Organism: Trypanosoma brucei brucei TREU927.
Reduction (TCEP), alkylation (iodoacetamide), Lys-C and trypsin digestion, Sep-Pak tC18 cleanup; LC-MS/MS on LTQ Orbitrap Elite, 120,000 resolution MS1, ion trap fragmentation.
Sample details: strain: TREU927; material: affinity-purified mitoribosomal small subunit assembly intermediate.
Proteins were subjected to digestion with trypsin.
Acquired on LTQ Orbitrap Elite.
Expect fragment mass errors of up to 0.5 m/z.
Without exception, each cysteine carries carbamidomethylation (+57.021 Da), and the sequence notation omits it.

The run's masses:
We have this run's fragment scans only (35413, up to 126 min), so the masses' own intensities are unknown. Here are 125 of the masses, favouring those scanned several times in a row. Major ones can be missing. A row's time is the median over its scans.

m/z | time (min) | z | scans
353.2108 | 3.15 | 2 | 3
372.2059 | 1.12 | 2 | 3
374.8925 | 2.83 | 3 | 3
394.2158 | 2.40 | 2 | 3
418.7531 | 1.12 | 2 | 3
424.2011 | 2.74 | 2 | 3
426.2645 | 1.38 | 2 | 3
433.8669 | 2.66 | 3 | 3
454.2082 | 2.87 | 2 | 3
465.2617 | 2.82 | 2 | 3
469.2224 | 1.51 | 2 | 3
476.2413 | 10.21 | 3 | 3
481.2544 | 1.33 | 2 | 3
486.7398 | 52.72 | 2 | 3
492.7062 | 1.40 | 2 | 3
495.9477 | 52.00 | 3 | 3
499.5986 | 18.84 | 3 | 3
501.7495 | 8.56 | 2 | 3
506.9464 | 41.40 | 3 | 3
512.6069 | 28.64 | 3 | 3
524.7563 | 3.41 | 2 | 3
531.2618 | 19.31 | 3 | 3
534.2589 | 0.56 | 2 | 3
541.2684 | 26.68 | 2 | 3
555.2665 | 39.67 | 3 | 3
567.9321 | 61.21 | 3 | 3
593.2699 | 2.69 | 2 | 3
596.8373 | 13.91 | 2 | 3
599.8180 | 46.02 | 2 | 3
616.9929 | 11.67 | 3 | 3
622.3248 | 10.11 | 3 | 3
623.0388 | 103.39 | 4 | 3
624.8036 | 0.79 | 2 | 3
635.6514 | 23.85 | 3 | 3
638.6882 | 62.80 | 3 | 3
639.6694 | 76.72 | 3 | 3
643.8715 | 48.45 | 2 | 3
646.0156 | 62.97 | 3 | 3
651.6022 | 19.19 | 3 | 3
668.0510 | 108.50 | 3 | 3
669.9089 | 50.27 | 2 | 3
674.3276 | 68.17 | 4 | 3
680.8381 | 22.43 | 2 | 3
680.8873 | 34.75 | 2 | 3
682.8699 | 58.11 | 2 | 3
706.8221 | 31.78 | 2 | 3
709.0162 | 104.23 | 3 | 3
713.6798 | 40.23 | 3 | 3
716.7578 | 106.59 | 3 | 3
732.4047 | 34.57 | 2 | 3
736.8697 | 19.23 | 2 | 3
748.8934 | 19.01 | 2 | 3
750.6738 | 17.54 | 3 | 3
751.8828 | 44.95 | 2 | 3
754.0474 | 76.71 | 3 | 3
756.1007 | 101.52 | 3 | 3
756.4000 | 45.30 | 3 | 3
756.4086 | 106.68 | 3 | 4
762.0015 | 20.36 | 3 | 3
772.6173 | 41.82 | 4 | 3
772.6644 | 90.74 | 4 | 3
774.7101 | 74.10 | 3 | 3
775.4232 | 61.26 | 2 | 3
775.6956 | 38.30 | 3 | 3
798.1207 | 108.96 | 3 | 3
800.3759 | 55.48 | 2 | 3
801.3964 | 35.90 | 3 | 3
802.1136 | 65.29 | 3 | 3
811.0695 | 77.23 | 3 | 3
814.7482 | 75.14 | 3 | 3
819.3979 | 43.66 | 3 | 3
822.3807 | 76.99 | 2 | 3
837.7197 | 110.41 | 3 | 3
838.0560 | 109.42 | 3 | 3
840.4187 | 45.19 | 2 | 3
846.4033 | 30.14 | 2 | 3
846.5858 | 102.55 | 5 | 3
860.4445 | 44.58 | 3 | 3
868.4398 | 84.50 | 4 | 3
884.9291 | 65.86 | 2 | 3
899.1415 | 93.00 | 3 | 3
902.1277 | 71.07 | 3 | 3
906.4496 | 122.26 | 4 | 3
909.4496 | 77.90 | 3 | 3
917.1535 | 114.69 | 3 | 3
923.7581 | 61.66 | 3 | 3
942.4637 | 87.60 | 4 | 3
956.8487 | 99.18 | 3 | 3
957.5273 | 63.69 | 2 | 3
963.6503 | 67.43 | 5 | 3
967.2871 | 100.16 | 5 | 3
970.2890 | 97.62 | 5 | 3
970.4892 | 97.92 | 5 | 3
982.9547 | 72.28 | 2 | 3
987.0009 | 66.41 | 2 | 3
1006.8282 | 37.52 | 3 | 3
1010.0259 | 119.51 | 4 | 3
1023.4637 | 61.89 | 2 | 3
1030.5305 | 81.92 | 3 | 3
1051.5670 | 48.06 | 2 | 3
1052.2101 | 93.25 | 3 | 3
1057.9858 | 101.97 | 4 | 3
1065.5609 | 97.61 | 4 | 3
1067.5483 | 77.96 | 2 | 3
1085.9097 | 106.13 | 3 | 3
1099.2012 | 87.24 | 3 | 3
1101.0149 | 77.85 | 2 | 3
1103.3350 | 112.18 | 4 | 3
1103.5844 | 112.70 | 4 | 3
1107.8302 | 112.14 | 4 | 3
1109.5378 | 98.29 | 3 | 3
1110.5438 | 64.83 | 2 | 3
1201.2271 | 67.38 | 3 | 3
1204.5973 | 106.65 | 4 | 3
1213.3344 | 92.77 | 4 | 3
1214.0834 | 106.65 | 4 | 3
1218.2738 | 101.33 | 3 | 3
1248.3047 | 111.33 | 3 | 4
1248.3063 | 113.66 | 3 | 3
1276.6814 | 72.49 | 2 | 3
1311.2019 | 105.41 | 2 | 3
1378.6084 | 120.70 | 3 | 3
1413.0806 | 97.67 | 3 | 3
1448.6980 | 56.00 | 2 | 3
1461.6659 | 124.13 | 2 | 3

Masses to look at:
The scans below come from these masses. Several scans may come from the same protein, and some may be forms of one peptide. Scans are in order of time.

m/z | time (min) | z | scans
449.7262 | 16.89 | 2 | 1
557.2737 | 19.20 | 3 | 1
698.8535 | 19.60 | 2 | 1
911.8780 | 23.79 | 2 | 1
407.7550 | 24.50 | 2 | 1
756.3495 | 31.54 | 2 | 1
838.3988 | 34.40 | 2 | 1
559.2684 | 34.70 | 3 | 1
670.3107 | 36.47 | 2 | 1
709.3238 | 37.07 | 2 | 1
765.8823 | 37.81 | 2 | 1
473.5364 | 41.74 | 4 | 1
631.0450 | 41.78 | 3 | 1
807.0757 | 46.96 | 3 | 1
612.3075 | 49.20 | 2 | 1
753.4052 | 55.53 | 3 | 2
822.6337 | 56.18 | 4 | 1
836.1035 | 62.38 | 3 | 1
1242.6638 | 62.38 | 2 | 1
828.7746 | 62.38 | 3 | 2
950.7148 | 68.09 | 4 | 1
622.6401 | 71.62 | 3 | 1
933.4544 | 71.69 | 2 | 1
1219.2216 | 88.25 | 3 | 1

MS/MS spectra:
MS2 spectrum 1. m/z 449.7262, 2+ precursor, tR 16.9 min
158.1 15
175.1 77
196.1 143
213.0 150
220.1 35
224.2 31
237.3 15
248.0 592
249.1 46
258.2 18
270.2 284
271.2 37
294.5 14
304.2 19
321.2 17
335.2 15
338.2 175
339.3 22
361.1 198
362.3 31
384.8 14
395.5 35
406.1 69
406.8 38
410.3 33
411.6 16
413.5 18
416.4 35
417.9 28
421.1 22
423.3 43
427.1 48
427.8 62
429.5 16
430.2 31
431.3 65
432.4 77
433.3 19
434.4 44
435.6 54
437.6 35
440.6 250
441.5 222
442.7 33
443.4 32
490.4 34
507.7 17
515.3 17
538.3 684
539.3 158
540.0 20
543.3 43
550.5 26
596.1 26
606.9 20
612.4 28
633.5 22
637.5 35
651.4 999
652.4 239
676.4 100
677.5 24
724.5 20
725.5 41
Peak identities: y5 (651.4) | y4 (538.3) | b2 (248.0) | precursor-H2O++ (440.6) | y5 13C (652.4) | b3 (361.1) | y2 (338.2) | y4 13C (539.3) | y1 (175.1) | b5-H2O (543.3) | a2 (220.1) | b3 13C (362.3) | b4-H2O (430.2) | b6 (724.5)
Shortlist:
* SCLSIYR (confidence 98%)

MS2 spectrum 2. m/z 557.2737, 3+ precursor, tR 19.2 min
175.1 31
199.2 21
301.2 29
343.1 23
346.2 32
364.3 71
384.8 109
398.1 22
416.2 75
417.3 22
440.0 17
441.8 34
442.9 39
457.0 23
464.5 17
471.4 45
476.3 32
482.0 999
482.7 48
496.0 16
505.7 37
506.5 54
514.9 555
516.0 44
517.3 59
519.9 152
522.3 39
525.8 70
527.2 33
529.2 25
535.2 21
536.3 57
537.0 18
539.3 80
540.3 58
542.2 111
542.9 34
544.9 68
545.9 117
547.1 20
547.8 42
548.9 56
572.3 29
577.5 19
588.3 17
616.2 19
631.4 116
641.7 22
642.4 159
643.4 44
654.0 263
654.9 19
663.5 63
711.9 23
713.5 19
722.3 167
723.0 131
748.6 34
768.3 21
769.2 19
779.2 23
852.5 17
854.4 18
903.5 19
Peak identities: y11+++ (482.0) | y8++ (514.9) | y10++ (654.0) | y11++ (722.3) | b5 (642.4) | y12+++ (519.9) | y5 (631.4) | y6++ (384.8) | b3 (364.3) | y4 (517.3) | b5 13C (643.4) | b12++ (748.6) | y1 (175.1) | y9++ (572.3) | y6 (768.3) | a2 (199.2)
Shortlist:
* LLHYDPYHNINDR (confidence 99%)

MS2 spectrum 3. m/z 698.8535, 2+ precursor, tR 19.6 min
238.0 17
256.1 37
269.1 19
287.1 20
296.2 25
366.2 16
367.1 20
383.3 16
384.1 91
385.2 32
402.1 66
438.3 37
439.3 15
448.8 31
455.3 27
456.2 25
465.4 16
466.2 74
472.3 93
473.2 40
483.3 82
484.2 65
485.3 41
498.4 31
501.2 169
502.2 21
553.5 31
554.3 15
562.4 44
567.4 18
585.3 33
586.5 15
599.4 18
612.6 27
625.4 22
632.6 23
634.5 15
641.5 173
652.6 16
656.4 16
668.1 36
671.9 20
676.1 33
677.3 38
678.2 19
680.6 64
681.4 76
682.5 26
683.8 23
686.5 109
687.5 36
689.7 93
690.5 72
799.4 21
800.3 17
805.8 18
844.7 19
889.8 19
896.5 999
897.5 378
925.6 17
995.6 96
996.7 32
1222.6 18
Peak identities: y7 (896.5) | y7 13C (897.5) | y11++ (641.5) | b5 (501.2) | y5 (686.5) | y8 (995.6) | y3 (472.3) | precursor-H2O++ (689.7) | b4-H2O (384.1) | b5-H2O (483.3) | b4 (402.1) | y9++ (562.4) | b3-H2O (256.1) | y5 13C (687.5) | y4 (585.3) | y8 13C (996.7) | y8++ (498.4) | y7++ (448.8) | y3-NH3 (455.3) | y6 (799.4) | b5 13C (502.2) | y4 13C (586.5)
Shortlist:
* DGTQVPITICHR (confidence 99%)

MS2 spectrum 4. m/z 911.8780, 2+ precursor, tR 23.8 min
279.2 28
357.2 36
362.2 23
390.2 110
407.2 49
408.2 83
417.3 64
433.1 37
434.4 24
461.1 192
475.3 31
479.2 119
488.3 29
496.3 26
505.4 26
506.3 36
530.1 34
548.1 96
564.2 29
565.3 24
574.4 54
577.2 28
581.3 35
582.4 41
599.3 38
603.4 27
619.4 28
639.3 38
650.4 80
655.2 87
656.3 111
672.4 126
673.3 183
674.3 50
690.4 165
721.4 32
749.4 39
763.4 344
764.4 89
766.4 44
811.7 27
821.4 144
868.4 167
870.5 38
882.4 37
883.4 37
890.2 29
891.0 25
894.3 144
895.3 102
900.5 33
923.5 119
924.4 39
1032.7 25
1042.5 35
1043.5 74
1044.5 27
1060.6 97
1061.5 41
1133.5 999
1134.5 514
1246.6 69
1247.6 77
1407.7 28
Peak identities: y9 (1133.5) | y9 13C (1134.5) | y6 (763.4) | b6-NH3 (673.3) | y14++ (868.4) | b6 (690.4) | b6-H2O (672.4) | y7 (923.5) | b9 (1060.6) | y6 13C (764.4) | b9-NH3 (1043.5) | y10 (1246.6) | b4 (417.3) | b6-NH3 13C (674.3) | b9 13C (1061.5) | y7 13C (924.4) | b9-H2O (1042.5) | b8 (900.5) | b5 (577.2) | b9-NH3 13C (1044.5)
Shortlist:
* SNNTCIPLCPSCEDR (confidence 99%)

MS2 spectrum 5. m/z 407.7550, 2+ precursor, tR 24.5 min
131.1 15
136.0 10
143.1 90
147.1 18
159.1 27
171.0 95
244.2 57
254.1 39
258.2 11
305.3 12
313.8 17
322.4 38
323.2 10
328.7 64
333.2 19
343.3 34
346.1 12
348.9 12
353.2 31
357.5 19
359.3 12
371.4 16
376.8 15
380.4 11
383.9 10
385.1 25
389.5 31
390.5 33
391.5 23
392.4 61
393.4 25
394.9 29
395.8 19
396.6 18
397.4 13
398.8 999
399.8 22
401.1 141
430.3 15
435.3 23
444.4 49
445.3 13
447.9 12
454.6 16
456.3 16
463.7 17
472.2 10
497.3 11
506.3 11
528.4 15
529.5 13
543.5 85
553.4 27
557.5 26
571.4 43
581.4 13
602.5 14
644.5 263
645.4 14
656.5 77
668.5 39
Peak identities: precursor-H2O++ (398.8) | y6 (644.5) | b2 (171.0) | a2 (143.1) | a6 (543.5) | y2 (244.2) | b6 (571.4) | b7 (668.5) | y3 (343.3) | b4-H2O (353.2) | b6-H2O (553.4) | y5 (557.5) | y6 13C (645.4)
Shortlist:
* GLSLTVPK (confidence 98%)

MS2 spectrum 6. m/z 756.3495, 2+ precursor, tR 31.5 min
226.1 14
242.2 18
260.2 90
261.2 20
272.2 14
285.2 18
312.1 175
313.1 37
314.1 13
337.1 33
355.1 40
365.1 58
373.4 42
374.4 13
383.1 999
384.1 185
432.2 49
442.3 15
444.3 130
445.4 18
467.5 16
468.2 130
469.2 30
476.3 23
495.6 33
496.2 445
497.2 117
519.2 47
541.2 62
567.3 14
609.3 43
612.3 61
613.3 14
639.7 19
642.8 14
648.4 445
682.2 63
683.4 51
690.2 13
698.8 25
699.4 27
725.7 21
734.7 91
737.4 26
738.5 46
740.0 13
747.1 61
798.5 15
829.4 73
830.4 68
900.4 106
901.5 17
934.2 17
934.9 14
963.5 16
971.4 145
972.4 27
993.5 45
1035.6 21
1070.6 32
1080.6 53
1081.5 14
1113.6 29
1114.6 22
Peak identities: y11++ (648.4) | y8 (971.4) | y7 (900.4) | y6 (829.4) | b8 (830.4) | y5 (682.2) | b5 (541.2) | b6 (612.3) | b10 (1080.6) | b7 (683.4) | y3 (432.2) | y4 (519.2) | b9 (993.5) | y9 (1070.6) | y8 13C (972.4) | y7 13C (901.5) | b6 13C (613.3) | b10 13C (1081.5) | y2 (272.2)
Shortlist:
* TDPQVAAFYSCPR (confidence 99%)

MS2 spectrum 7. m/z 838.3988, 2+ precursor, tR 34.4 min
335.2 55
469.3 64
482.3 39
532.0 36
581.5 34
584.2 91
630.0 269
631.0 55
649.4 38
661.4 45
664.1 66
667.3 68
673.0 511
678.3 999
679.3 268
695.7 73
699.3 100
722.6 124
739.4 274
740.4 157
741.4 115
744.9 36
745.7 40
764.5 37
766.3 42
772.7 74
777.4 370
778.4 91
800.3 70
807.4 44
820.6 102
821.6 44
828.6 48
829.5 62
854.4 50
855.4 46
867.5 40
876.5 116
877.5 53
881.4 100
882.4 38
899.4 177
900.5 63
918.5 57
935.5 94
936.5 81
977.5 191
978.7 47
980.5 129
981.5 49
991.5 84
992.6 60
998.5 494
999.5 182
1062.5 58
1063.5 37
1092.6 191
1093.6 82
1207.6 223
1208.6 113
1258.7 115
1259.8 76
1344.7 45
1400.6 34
Peak identities: y5 (678.3) | y11++ (673.0) | b9 (998.5) | y6 (777.4) | y5 13C (679.3) | y10 (1207.6) | y8 (977.5) | y9 (1092.6) | b9 13C (999.5) | b8 (899.4) | b9-H2O (980.5) | y12++ (722.6) | y7 (876.5) | y10 13C (1208.6) | b8-H2O (881.4) | b6 (699.3) | y6 13C (778.4) | b5 (584.2) | y9 13C (1093.6) | b7 (800.3) | b4 (469.3) | b8 13C (900.5) | precursor-H2O++ (829.5) | y2 (335.2) | y7 13C (877.5) | y8 13C (978.7) | y5-NH3 (661.4) | y11 (1344.7) | b8-H2O 13C (882.4)
Shortlist:
* MTVHDDTVVPFVCR (confidence 99%)

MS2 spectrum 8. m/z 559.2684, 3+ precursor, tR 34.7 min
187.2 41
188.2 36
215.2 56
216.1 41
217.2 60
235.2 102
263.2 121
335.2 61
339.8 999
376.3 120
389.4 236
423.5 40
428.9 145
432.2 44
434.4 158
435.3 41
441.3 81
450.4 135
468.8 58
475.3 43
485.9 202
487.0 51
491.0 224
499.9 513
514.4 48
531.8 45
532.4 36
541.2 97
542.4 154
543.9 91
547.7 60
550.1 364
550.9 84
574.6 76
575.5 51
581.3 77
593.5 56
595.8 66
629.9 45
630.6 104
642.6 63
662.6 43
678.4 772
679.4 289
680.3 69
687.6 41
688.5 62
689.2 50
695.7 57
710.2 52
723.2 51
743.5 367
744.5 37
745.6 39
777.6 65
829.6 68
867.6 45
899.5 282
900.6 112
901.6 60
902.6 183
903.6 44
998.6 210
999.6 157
Same neutral mass as scan 7, in a different charge state and at about the same time. Recurring here: that scan's b8, b9, y2, y5 and y6.
Peak identities: y5++ (339.8) | y5 (678.4) | b9++ (499.9) | y5 13C (679.4) | b8 (899.5) | y6++ (389.4) | b9-H2O++ (491.0) | b9 (998.6) | y3 (434.4) | b9 13C (999.6) | b8++ (450.4) | b8 13C (900.6) | b4++ (235.2) | b8-H2O++ or a4 (441.3) | y4 (581.3) | y6 (777.6) | y2 (335.2) | b2-H2O (215.2) | y3 13C (435.3)
Shortlist:
* MTVHDDTVVPFVCR (confidence 90%)

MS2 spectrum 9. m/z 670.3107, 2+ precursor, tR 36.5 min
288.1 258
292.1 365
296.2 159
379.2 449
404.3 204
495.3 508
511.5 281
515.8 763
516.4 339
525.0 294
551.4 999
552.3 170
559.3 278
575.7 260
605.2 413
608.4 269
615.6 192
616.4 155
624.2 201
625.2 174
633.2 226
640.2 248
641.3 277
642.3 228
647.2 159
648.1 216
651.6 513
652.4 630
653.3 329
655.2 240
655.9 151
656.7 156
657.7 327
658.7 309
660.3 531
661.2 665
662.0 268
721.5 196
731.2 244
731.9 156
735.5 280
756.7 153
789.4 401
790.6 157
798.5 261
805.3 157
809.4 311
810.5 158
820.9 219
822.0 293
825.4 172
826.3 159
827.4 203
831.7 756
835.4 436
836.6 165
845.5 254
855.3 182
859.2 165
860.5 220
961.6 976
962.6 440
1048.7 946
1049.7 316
Peak identities: y4 (551.4) | y8 (961.6) | y9 (1048.7) | precursor-H2O++ (661.2) | b3 (379.2) | y8 13C (962.6) | b5 (605.2) | b7 (789.4) | b2 (292.1) | y9 13C (1049.7) | y9++ (525.0) | y6 (735.5) | y3 (404.3) | y4 13C (552.3) | b7 13C (790.6)
Shortlist:
* MCSPEAIFTQR (confidence 99%)

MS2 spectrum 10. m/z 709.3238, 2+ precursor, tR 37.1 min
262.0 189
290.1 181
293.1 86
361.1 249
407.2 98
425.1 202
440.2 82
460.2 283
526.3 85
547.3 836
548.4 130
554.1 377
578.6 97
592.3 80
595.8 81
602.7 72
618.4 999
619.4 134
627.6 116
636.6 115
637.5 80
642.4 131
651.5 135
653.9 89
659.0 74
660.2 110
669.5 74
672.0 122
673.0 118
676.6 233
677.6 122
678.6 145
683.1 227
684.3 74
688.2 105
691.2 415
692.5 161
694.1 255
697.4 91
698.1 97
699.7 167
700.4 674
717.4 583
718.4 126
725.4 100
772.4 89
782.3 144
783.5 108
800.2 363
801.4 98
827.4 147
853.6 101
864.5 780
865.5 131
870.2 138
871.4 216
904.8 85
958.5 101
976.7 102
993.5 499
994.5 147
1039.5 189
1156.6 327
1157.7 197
Peak identities: y6 (618.4) | y5 (547.3) | y8 (864.5) | precursor-H2O++ (700.4) | y7 (717.4) | y9 (993.5) | b4 (554.1) | b6 (800.2) | y10 (1156.6) | y4 (460.2) | y3 (361.1) | b7 (871.4) | b3 (425.1) | y10 13C (1157.7) | b2 (262.0) | b9-H2O (1039.5) | y2 (290.1) | y9 13C (994.5) | b6-H2O (782.3) | y6 13C (619.4) | y8 13C (865.5) | y5 13C (548.4) | y7 13C (718.4) | b8 (958.5) | b3-H2O (407.2) | b6 13C (801.4) | a6 (772.4) | a4 (526.3) | b5-NH3 (684.3)
Shortlist:
* CTYEFVASVADR (confidence 99%)

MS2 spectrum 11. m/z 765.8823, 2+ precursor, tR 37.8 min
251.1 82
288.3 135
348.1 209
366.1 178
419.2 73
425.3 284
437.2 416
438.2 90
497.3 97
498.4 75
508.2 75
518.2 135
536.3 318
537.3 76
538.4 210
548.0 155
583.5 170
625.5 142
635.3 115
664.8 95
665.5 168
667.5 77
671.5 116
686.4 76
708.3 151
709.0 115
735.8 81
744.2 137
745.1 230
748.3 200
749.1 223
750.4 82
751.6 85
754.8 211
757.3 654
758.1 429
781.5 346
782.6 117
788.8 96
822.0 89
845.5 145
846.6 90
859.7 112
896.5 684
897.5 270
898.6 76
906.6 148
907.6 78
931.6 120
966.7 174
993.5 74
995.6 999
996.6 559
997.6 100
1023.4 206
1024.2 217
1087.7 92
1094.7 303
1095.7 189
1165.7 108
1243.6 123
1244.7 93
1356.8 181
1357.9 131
Peak identities: y8 (995.6) | y7 (896.5) | precursor-H2O++ (757.3) | y8 13C (996.6) | b4 (437.2) | y6 (781.5) | b5 (536.3) | y9 (1094.7) | y3 (425.3) | y7 13C (897.5) | y4 (538.4) | b3-H2O (348.1) | y9 13C (1095.7) | b12 (1356.8) | b3 (366.1) | y10++ (583.5) | y9++ (548.0) | y2 (288.3) | b5-H2O (518.2) | b12 13C (1357.9) | b11 (1243.6) | y6 13C (782.6) | b6 (635.3) | y10 (1165.7) | b11 13C (1244.7) | b4 13C (438.2) | b7 (750.4) | y5 (667.5) | b5 13C (537.3) | a5 (508.2) | b9 (993.5) | b4-H2O (419.2)
Shortlist:
* DSYAVVDNELHLR (confidence 99%)

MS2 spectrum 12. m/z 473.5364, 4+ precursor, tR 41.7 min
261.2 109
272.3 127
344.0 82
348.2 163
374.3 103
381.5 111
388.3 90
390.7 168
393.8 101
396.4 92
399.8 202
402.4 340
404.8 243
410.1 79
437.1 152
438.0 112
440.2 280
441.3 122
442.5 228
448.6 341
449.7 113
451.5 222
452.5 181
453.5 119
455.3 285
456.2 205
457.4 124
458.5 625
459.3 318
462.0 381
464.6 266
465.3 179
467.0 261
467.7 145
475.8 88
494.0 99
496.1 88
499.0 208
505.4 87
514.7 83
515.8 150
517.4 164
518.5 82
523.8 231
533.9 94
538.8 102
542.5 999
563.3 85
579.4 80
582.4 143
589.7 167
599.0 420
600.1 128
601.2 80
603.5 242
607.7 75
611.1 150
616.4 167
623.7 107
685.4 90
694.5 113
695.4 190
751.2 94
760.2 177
Peak identities: y9++ (542.5) | y10++ (599.0) | b8++ (448.6) | y8++ (499.0) | b6 or b12++ (695.4) | b5 (582.4)
Shortlist:
* RTPLNLLSIQRPDVLR (confidence 90%)

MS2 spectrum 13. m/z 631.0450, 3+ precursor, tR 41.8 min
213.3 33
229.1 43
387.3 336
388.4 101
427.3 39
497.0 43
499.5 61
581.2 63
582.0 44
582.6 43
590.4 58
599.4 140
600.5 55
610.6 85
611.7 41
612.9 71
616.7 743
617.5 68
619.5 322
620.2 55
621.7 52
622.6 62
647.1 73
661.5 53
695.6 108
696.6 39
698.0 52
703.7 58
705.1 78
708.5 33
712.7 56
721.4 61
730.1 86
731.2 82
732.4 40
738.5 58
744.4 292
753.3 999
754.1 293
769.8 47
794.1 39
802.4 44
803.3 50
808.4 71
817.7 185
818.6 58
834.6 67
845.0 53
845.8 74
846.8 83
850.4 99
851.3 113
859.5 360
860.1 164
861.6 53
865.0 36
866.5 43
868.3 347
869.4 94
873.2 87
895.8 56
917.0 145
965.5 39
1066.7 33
Peak identities: b13++ (753.3) | b15++ (859.5) | y15++ (868.3) | y3 (387.3) | y14++ (817.7) | y5 (599.4) | b12++ or b6 (695.6) | y3 13C (388.4) | y6-NH3 (738.5) | y12++ (712.7) | b8 (895.8) | y5 13C (600.5)
Shortlist:
* RTPLNLLSIQRPDVLR (confidence 99%)

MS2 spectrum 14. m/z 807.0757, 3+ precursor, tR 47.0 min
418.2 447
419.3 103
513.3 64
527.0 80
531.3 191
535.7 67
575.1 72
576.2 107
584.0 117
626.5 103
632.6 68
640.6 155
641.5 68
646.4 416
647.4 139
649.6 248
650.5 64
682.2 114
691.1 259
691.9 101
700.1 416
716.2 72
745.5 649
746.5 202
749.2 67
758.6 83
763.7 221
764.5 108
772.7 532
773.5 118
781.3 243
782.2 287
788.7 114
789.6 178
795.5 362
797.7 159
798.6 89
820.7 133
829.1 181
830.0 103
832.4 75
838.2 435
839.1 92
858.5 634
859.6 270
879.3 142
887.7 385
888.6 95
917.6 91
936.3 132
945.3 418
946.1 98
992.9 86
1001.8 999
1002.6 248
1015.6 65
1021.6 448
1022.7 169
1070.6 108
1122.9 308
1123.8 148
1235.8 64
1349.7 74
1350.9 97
Peak identities: b17++ (1001.8) | y7 (745.5) | y8 (858.5) | y9 (1021.6) | y4 (418.2) | b14++ (838.2) | b16++ (945.3) | b12++ (700.1) | y6 (646.4) | b15++ (887.7) | y8 13C (859.6) | b11++ (649.6) | b13++ (781.3) | y7 13C (746.5) | y5 (531.3) | b14-H2O++ (829.1) | y9 13C (1022.7) | b11-H2O++ (640.6) | y6 13C (647.4) | b10-H2O++ (584.0) | b9 (1070.6) | y4 13C (419.3) | y12 (1349.7) | b9++ (535.7) | y5-H2O (513.3) | y11 (1235.8)
Shortlist:
* EFHKDENAVNLTYLVDLPSSK (confidence 90%)

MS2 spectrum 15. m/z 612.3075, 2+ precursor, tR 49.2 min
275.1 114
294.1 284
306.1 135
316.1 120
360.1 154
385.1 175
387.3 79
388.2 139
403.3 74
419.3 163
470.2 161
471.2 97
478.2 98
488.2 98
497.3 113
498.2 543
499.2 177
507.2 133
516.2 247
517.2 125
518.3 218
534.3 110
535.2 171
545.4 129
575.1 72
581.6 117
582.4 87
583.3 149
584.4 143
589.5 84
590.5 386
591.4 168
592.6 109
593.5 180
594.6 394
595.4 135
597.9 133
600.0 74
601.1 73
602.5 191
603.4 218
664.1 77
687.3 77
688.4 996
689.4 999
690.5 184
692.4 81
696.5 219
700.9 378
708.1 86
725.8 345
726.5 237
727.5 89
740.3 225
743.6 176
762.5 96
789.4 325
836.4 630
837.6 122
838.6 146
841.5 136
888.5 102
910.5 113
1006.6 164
Peak identities: y6 (689.4) | y7 (836.4) | y4 (518.3) | precursor-H2O++ (603.4) | y6 13C (690.5) | b5 (535.2) | y9 (1006.6) | y3 (419.3) | a4 (360.1) | b4 (388.2) | y2 (306.1) | y7 13C (837.6) | b3 (275.1)
Shortlist:
* GCGLFGNVLMR (confidence 99%)

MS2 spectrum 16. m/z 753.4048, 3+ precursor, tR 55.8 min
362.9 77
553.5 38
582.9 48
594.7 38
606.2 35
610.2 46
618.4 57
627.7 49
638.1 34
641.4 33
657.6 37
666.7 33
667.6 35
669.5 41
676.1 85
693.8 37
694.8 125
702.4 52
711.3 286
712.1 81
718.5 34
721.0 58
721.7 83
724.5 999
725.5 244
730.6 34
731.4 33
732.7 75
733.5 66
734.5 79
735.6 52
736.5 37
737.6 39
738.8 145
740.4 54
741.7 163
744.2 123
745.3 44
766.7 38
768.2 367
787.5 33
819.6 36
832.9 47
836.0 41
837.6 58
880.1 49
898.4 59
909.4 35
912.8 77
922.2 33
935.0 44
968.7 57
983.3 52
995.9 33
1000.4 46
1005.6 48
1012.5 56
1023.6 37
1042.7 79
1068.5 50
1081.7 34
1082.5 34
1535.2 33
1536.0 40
Peak identities: y6 (724.5) | b14++ (768.2) | y6 13C (725.5) | b12++ (676.1) | b7 (734.5) | b19++ (1042.7) | y7 (837.6) | y17++ (968.7) | y9-H2O (1005.6) | y9 (1023.6) | b17++ (922.2)
Shortlist:
* QHGPTNVLFQLDALPPNLQR (confidence 90%)

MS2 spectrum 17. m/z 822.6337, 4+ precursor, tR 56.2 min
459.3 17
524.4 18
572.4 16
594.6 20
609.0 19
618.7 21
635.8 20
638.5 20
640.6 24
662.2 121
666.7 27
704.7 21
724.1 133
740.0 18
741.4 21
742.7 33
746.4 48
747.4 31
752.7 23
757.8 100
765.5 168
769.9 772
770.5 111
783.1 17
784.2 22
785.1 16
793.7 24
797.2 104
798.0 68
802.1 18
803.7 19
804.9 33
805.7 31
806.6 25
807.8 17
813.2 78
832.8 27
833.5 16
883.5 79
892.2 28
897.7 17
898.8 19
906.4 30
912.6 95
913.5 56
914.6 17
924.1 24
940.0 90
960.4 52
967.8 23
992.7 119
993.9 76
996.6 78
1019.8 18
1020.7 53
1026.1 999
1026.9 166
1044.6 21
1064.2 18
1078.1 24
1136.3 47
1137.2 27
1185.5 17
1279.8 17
Peak identities: y25+++ (1026.1) | y17+++ or b12-H2O++ (724.1) | y16+++ (662.2) | y16++ (992.7) | y13++ (797.2) | y18+++ (757.8) | y15++ (912.6) | y12++ (746.4)
Shortlist:
* VLPTWAHIVTWCCATCGCQWSARPVDR (confidence 95%)

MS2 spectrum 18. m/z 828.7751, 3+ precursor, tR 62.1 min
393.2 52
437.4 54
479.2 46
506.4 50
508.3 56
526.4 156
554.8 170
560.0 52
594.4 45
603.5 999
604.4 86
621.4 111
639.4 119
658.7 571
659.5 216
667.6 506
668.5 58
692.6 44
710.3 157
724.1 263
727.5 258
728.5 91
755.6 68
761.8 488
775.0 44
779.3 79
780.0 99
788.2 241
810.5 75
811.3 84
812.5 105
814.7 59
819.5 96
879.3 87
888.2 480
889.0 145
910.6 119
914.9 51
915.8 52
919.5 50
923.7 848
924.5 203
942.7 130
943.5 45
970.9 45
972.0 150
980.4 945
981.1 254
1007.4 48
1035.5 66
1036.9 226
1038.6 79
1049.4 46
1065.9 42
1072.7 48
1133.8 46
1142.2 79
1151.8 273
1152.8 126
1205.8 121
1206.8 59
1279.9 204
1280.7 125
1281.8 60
Peak identities: y11++ (603.5) | y18++ (980.4) | y17++ (923.7) | y12-H2O++ (658.7) | y12++ (667.6) | y21+++ (761.8) | y16++ (888.2) | b11 (1151.8) | y13++ (724.1) | y7 (727.5) | y14++ (788.2) | y19++ (1036.9) | b12 (1279.9) | b5 (526.4) | b11 13C (1152.8) | b12 13C (1280.7) | y11 (1205.8) | b6 (639.4) | b9 (910.6) | b6-H2O (621.4) | y7 13C (728.5) | y16-H2O++ or b16++ (879.3) | b10 (1038.6) | y11 13C (1206.8) | b19++ (1007.4) | y11-H2O++ (594.4) | b7-H2O (692.6)
Shortlist:
* DSPLLLAEAQLQPHEDPGTIALR (confidence 99%)

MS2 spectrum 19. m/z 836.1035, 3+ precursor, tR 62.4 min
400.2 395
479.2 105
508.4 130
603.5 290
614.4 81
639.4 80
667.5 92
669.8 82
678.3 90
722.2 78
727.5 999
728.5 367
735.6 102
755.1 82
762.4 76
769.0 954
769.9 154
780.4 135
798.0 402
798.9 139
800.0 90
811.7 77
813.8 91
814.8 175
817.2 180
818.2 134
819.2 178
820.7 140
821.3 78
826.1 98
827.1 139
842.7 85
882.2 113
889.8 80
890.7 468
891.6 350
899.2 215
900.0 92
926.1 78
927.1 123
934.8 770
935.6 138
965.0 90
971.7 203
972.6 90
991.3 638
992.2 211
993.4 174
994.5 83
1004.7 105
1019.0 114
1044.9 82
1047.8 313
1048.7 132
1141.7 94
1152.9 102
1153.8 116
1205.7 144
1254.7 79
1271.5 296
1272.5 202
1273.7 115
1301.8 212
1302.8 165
Peak identities: y7 (727.5) | y17++ (934.8) | y18++ (991.3) | b16++ (890.7) | y22+++ (798.0) | y7 13C (728.5) | y19++ (1047.8) | y11++ (603.5) | y16++ (899.2) | b12 (1301.8) | y9 (971.7) | b12 13C (1302.8) | y11 (1205.7) | b5-H2O (508.4) | y21++ (1152.9) | y12++ (667.5) | y9 13C (972.6) | y8 (842.7) | b6 (639.4)
Shortlist:
* DSPLLLAEAQLQPHEDPGTIALR with a sodium ion in place of a proton (+21.982 Da); the site is not settled (confidence 40%)

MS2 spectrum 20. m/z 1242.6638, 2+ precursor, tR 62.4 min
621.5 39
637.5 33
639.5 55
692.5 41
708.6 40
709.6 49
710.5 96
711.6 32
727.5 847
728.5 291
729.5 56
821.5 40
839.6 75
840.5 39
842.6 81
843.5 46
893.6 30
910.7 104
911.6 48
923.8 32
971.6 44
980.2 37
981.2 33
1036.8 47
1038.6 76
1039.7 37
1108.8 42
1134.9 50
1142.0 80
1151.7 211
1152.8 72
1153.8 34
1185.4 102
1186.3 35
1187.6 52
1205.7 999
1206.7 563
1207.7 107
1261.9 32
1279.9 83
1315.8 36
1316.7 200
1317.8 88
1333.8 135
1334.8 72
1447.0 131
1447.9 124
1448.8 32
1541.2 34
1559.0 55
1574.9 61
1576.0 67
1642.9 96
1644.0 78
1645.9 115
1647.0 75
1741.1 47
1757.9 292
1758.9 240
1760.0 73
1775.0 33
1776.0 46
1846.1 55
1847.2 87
Same neutral mass as scan 18, in a different charge state and at about the same time. Recurring here: scan 18's b10, b11, b12, y7, y11, y17++, y18++ and y19++.
Peak identities: y11 (1205.7) | y7 (727.5) | y11 13C (1206.7) | b16 (1757.9) | y7 13C (728.5) | b16 13C (1758.9) | b11 (1151.7) | y12-NH3 (1316.7) | y12 (1333.8) | y13 (1447.0) | y13 13C (1447.9) | y15 (1645.9) | b9 (910.7) | y22++ (1185.4) | b7 (710.5) | b15 (1642.9) | y12-NH3 13C (1317.8) | b12 (1279.9) | y8 (842.6) | y21++ (1142.0) | b15 13C (1644.0) | b10 (1038.6) | b8 (839.6) | y15 13C (1647.0) | b11 13C (1152.8) | y12 13C (1334.8) | y14 13C (1576.0) | y14 (1574.9) | b6 (639.5) | y17 (1846.1) | y11-H2O (1187.6) | y7-H2O (709.6) | b9 13C (911.6) | y19++ (1036.8) | b16-NH3 (1741.1) | y8 13C (843.5) | y9 (971.6) | b7-H2O (692.5) | b8-H2O (821.5) | b6-H2O (621.5) | b8 13C (840.5) | y18++ (980.2) | b10 13C (1039.7) | y12-H2O (1315.8) | y16 (1775.0) | b7 13C (711.6) | y17++ (923.8) | b9-NH3 (893.6)
Shortlist:
* DSPLLLAEAQLQPHEDPGTIALR (confidence 90%)

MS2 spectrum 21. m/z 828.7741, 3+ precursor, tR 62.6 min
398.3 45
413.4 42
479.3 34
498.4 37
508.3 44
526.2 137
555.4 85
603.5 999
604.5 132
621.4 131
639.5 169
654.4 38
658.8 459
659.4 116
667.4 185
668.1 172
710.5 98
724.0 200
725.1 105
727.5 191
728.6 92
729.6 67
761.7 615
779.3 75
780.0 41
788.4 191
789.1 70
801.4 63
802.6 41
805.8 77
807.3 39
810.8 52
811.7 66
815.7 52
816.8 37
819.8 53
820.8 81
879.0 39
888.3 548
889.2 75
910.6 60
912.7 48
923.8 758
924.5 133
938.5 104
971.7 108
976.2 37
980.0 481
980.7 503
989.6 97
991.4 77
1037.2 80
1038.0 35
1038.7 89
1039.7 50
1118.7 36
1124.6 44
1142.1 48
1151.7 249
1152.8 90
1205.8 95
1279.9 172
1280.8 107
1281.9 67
The same precursor as scan 18. The peaks in common include scan 18's y11++, y12++, y13++, y14++, y16++, y17++, y18++ and y21+++.
Peak identities: y11++ (603.5) | y17++ (923.8) | y21+++ (761.7) | y16++ (888.3) | y18++ (980.0) | b11 (1151.7) | y13++ (724.0) | y7 (727.5) | y14++ (788.4) | y12++ (667.4) | b12 (1279.9) | b6 (639.5) | b6-H2O (621.4) | y9 or y18-NH3++ (971.7) | b12 13C (1280.8) | b7 (710.5) | y11 (1205.8) | y7 13C (728.6) | b11 13C (1152.8) | b10 (1038.7) | b9 (910.6) | b10 13C (1039.7) | b5-H2O (508.3) | a5 (498.4)
Shortlist:
* DSPLLLAEAQLQPHEDPGTIALR (confidence 99%)

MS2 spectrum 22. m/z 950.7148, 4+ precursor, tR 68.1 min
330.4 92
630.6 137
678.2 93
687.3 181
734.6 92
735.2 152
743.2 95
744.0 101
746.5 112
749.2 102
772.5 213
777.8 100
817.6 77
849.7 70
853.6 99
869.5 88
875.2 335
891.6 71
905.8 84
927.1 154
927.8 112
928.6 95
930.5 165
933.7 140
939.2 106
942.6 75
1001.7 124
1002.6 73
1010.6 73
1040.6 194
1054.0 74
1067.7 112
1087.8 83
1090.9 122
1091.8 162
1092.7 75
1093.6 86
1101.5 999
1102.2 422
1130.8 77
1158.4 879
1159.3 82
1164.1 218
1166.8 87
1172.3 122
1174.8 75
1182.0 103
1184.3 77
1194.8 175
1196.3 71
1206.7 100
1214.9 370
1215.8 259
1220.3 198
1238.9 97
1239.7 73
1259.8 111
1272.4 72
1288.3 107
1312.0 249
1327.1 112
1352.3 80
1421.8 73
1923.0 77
Peak identities: y20++ (1158.4) | y21++ (1214.9) | y20+++ (772.5) | b8 (930.5) | b11++ (630.6) | b9 or y8 (1001.7) | b21-H2O++ (1172.3) | b11 (1259.8) | y19+++ or b13-H2O++ (734.6) | b7 (817.6) | b10 (1130.8) | y12-H2O (1421.8)
Shortlist:
* RFGEVDLLAEELINPSALQQHFGYAHCNVGVCR (confidence 90%)

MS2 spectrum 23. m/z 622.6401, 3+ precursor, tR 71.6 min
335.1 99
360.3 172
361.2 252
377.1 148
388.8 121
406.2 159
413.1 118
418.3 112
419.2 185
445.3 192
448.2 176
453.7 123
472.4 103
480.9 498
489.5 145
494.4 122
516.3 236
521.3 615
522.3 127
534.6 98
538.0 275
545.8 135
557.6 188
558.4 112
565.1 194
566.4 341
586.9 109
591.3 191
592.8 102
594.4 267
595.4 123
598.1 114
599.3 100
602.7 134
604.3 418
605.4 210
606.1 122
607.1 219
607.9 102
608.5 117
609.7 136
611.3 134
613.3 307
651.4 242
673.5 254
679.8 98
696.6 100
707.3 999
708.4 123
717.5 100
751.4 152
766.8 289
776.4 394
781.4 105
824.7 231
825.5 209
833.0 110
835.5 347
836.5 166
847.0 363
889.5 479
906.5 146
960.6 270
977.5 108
Peak identities: y5 (707.3) | y4 (521.3) | b9++ (480.9) | b8 (889.5) | b7 (776.4) | y6 (835.5) | b5 (566.4) | b9 (960.6) | b12++ (673.5) | b10++ (516.3) | y14++ (824.7) | b8++ (445.3) | b4 (419.2) | y6 13C (836.5) | y3 (406.2) | y7 (906.5) | y8++ (489.5) | y9++ (545.8) | y4 13C (522.3) | y5 13C (708.4) | y8 (977.5) | y2 (335.1)
Shortlist:
* FAEAFPLLAAQWDACR (confidence 99%)

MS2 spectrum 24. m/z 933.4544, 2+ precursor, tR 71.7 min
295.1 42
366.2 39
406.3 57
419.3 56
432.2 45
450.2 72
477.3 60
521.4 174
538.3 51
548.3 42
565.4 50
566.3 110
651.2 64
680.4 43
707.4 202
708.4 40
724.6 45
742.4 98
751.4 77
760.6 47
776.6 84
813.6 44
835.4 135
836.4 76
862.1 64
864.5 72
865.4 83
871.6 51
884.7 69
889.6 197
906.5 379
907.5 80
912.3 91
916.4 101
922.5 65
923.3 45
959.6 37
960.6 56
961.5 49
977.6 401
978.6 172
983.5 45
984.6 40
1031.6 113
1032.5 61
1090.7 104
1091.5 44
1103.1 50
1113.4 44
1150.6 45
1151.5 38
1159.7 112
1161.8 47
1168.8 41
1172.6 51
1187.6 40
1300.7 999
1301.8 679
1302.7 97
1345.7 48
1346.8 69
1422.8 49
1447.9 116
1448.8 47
Same neutral mass as scan 23, at another charge and at about the same time. The peaks in common include that scan's b7, b8, y3, y4, y5, y6, y7 and y8.
Peak identities: y11 (1300.7) | y11 13C (1301.8) | y8 (977.6) | y7 (906.5) | y5 (707.4) | b8 (889.6) | y4 (521.4) | y8 13C (978.6) | y6 (835.4) | y12 (1447.9) | b10 (1031.6) | b11 (1159.7) | b5 (566.3) | y9 (1090.7) | b7 (776.6) | y7 13C (907.5) | y6 13C (836.4) | b10 13C (1032.5) | y3 (406.3) | b4 (419.3) | b8-H2O (871.6) | a5 (538.3) | b12 (1345.7) | y12 13C (1448.8) | y12++ (724.6) | y9 13C (1091.5) | b5-H2O (548.3) | y5 13C (708.4) | y8-H2O (959.6)
Shortlist:
* FAEAFPLLAAQWDACR (confidence 99%)

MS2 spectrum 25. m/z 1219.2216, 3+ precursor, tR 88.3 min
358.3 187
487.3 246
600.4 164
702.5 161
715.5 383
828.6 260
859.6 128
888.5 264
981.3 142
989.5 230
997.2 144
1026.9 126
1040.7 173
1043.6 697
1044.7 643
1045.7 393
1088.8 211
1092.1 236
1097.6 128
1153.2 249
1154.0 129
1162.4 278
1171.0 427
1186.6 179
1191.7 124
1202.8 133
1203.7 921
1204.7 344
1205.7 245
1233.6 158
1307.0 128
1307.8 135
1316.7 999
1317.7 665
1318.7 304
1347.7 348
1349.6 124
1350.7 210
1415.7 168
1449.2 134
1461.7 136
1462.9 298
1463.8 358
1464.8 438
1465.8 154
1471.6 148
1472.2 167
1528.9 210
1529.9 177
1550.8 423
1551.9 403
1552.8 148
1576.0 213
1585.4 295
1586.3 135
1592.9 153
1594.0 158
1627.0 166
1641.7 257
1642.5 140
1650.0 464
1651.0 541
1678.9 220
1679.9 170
Peak identities: y12 (1316.7) | y11 (1203.7) | y10 (1043.6) | y12 13C (1317.7) | b28++ (1650.0) | y14 (1550.8) | y14 13C (1551.9) | y7 (715.5) | y13 (1463.8) | b12 (1347.7) | y11 13C (1204.7) | b27++ (1585.4) | b8 (888.5) | y8 (828.6) | y5 (487.3) | b26++ (1528.9) | b23++ (1350.7) | y4 (358.3) | y11-NH3 (1186.6) | y6 (600.4) | b7 (702.5) | b25++ (1471.6) | b17++ (997.2) | b13 (1461.7)
Shortlist:
* SSGGHYIWNDTENLCEELSFLCSQLDLEGPGK (confidence 90%)

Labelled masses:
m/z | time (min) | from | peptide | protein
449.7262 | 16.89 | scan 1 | SCLSIYR | Tb07.10C21.240
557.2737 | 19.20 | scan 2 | LLHYDPYHNINDR | Tb07.26A24.30
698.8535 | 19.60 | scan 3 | DGTQVPITICHR | Tb07.26A24.30
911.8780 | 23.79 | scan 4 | SNNTCIPLCPSCEDR | Tb07.10C21.240
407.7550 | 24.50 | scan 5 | GLSLTVPK | Tb07.10C21.240
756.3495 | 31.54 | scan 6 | TDPQVAAFYSCPR | Tb07.10C21.240
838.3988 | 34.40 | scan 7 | MTVHDDTVVPFVCR | Tb07.10C21.240
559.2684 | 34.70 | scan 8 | MTVHDDTVVPFVCR | Tb07.10C21.240
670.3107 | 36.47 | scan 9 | MCSPEAIFTQR | Tb07.26A24.30
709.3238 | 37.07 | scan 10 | CTYEFVASVADR | Tb07.10C21.240
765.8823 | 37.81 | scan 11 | DSYAVVDNELHLR | Tb07.10C21.240
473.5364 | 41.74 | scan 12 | RTPLNLLSIQRPDVLR | Tb07.10C21.240
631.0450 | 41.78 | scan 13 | RTPLNLLSIQRPDVLR | Tb07.10C21.240
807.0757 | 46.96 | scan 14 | EFHKDENAVNLTYLVDLPSSK | Tb07.10C21.240
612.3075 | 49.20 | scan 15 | GCGLFGNVLMR | Tb07.26A24.30
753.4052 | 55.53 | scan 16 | QHGPTNVLFQLDALPPNLQR | Tb07.10C21.240
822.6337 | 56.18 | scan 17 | VLPTWAHIVTWCCATCGCQWSARPVDR | Tb07.10C21.240
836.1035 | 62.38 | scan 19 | DSPLLLAEAQLQPHEDPGTIALR plus a sodium ion in place of a proton (+21.982 Da), site not determined (only a guess) | Tb07.10C21.240, if the peptide is right
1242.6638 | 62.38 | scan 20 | DSPLLLAEAQLQPHEDPGTIALR | Tb07.10C21.240
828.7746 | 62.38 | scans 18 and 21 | DSPLLLAEAQLQPHEDPGTIALR | Tb07.10C21.240
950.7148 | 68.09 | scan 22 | RFGEVDLLAEELINPSALQQHFGYAHCNVGVCR | Tb07.26A24.30
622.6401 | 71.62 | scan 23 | FAEAFPLLAAQWDACR | Tb07.10C21.240
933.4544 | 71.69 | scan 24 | FAEAFPLLAAQWDACR | Tb07.10C21.240
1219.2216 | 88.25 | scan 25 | SSGGHYIWNDTENLCEELSFLCSQLDLEGPGK | Tb07.26A24.30

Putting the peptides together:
- Scans 1, 4, 5, 6, 7, 8, 10, 11, 12, 13, 14, 16, 17, 18, 20, 21, 23 and 24: 13 peptides of Treble clef zinc finger domain-containing protein (Tb07.10C21.240, Q582I9). These scans cover residues 125-165, 189-228, 258-273, 334-356, 388-410, 422-433, 448-463, 477-497 and 550-562 of its 568 residues. Scan 19 may belong here too.
- Scans 2, 3, 9, 15, 22 and 25: 6 peptides of Prolyl endopeptidase-like (Tb07.26A24.30, Q57XB0). These scans cover residues 148-180, 477-487, 512-523, 643-653, 691-703 and 754-785 of its 904 residues.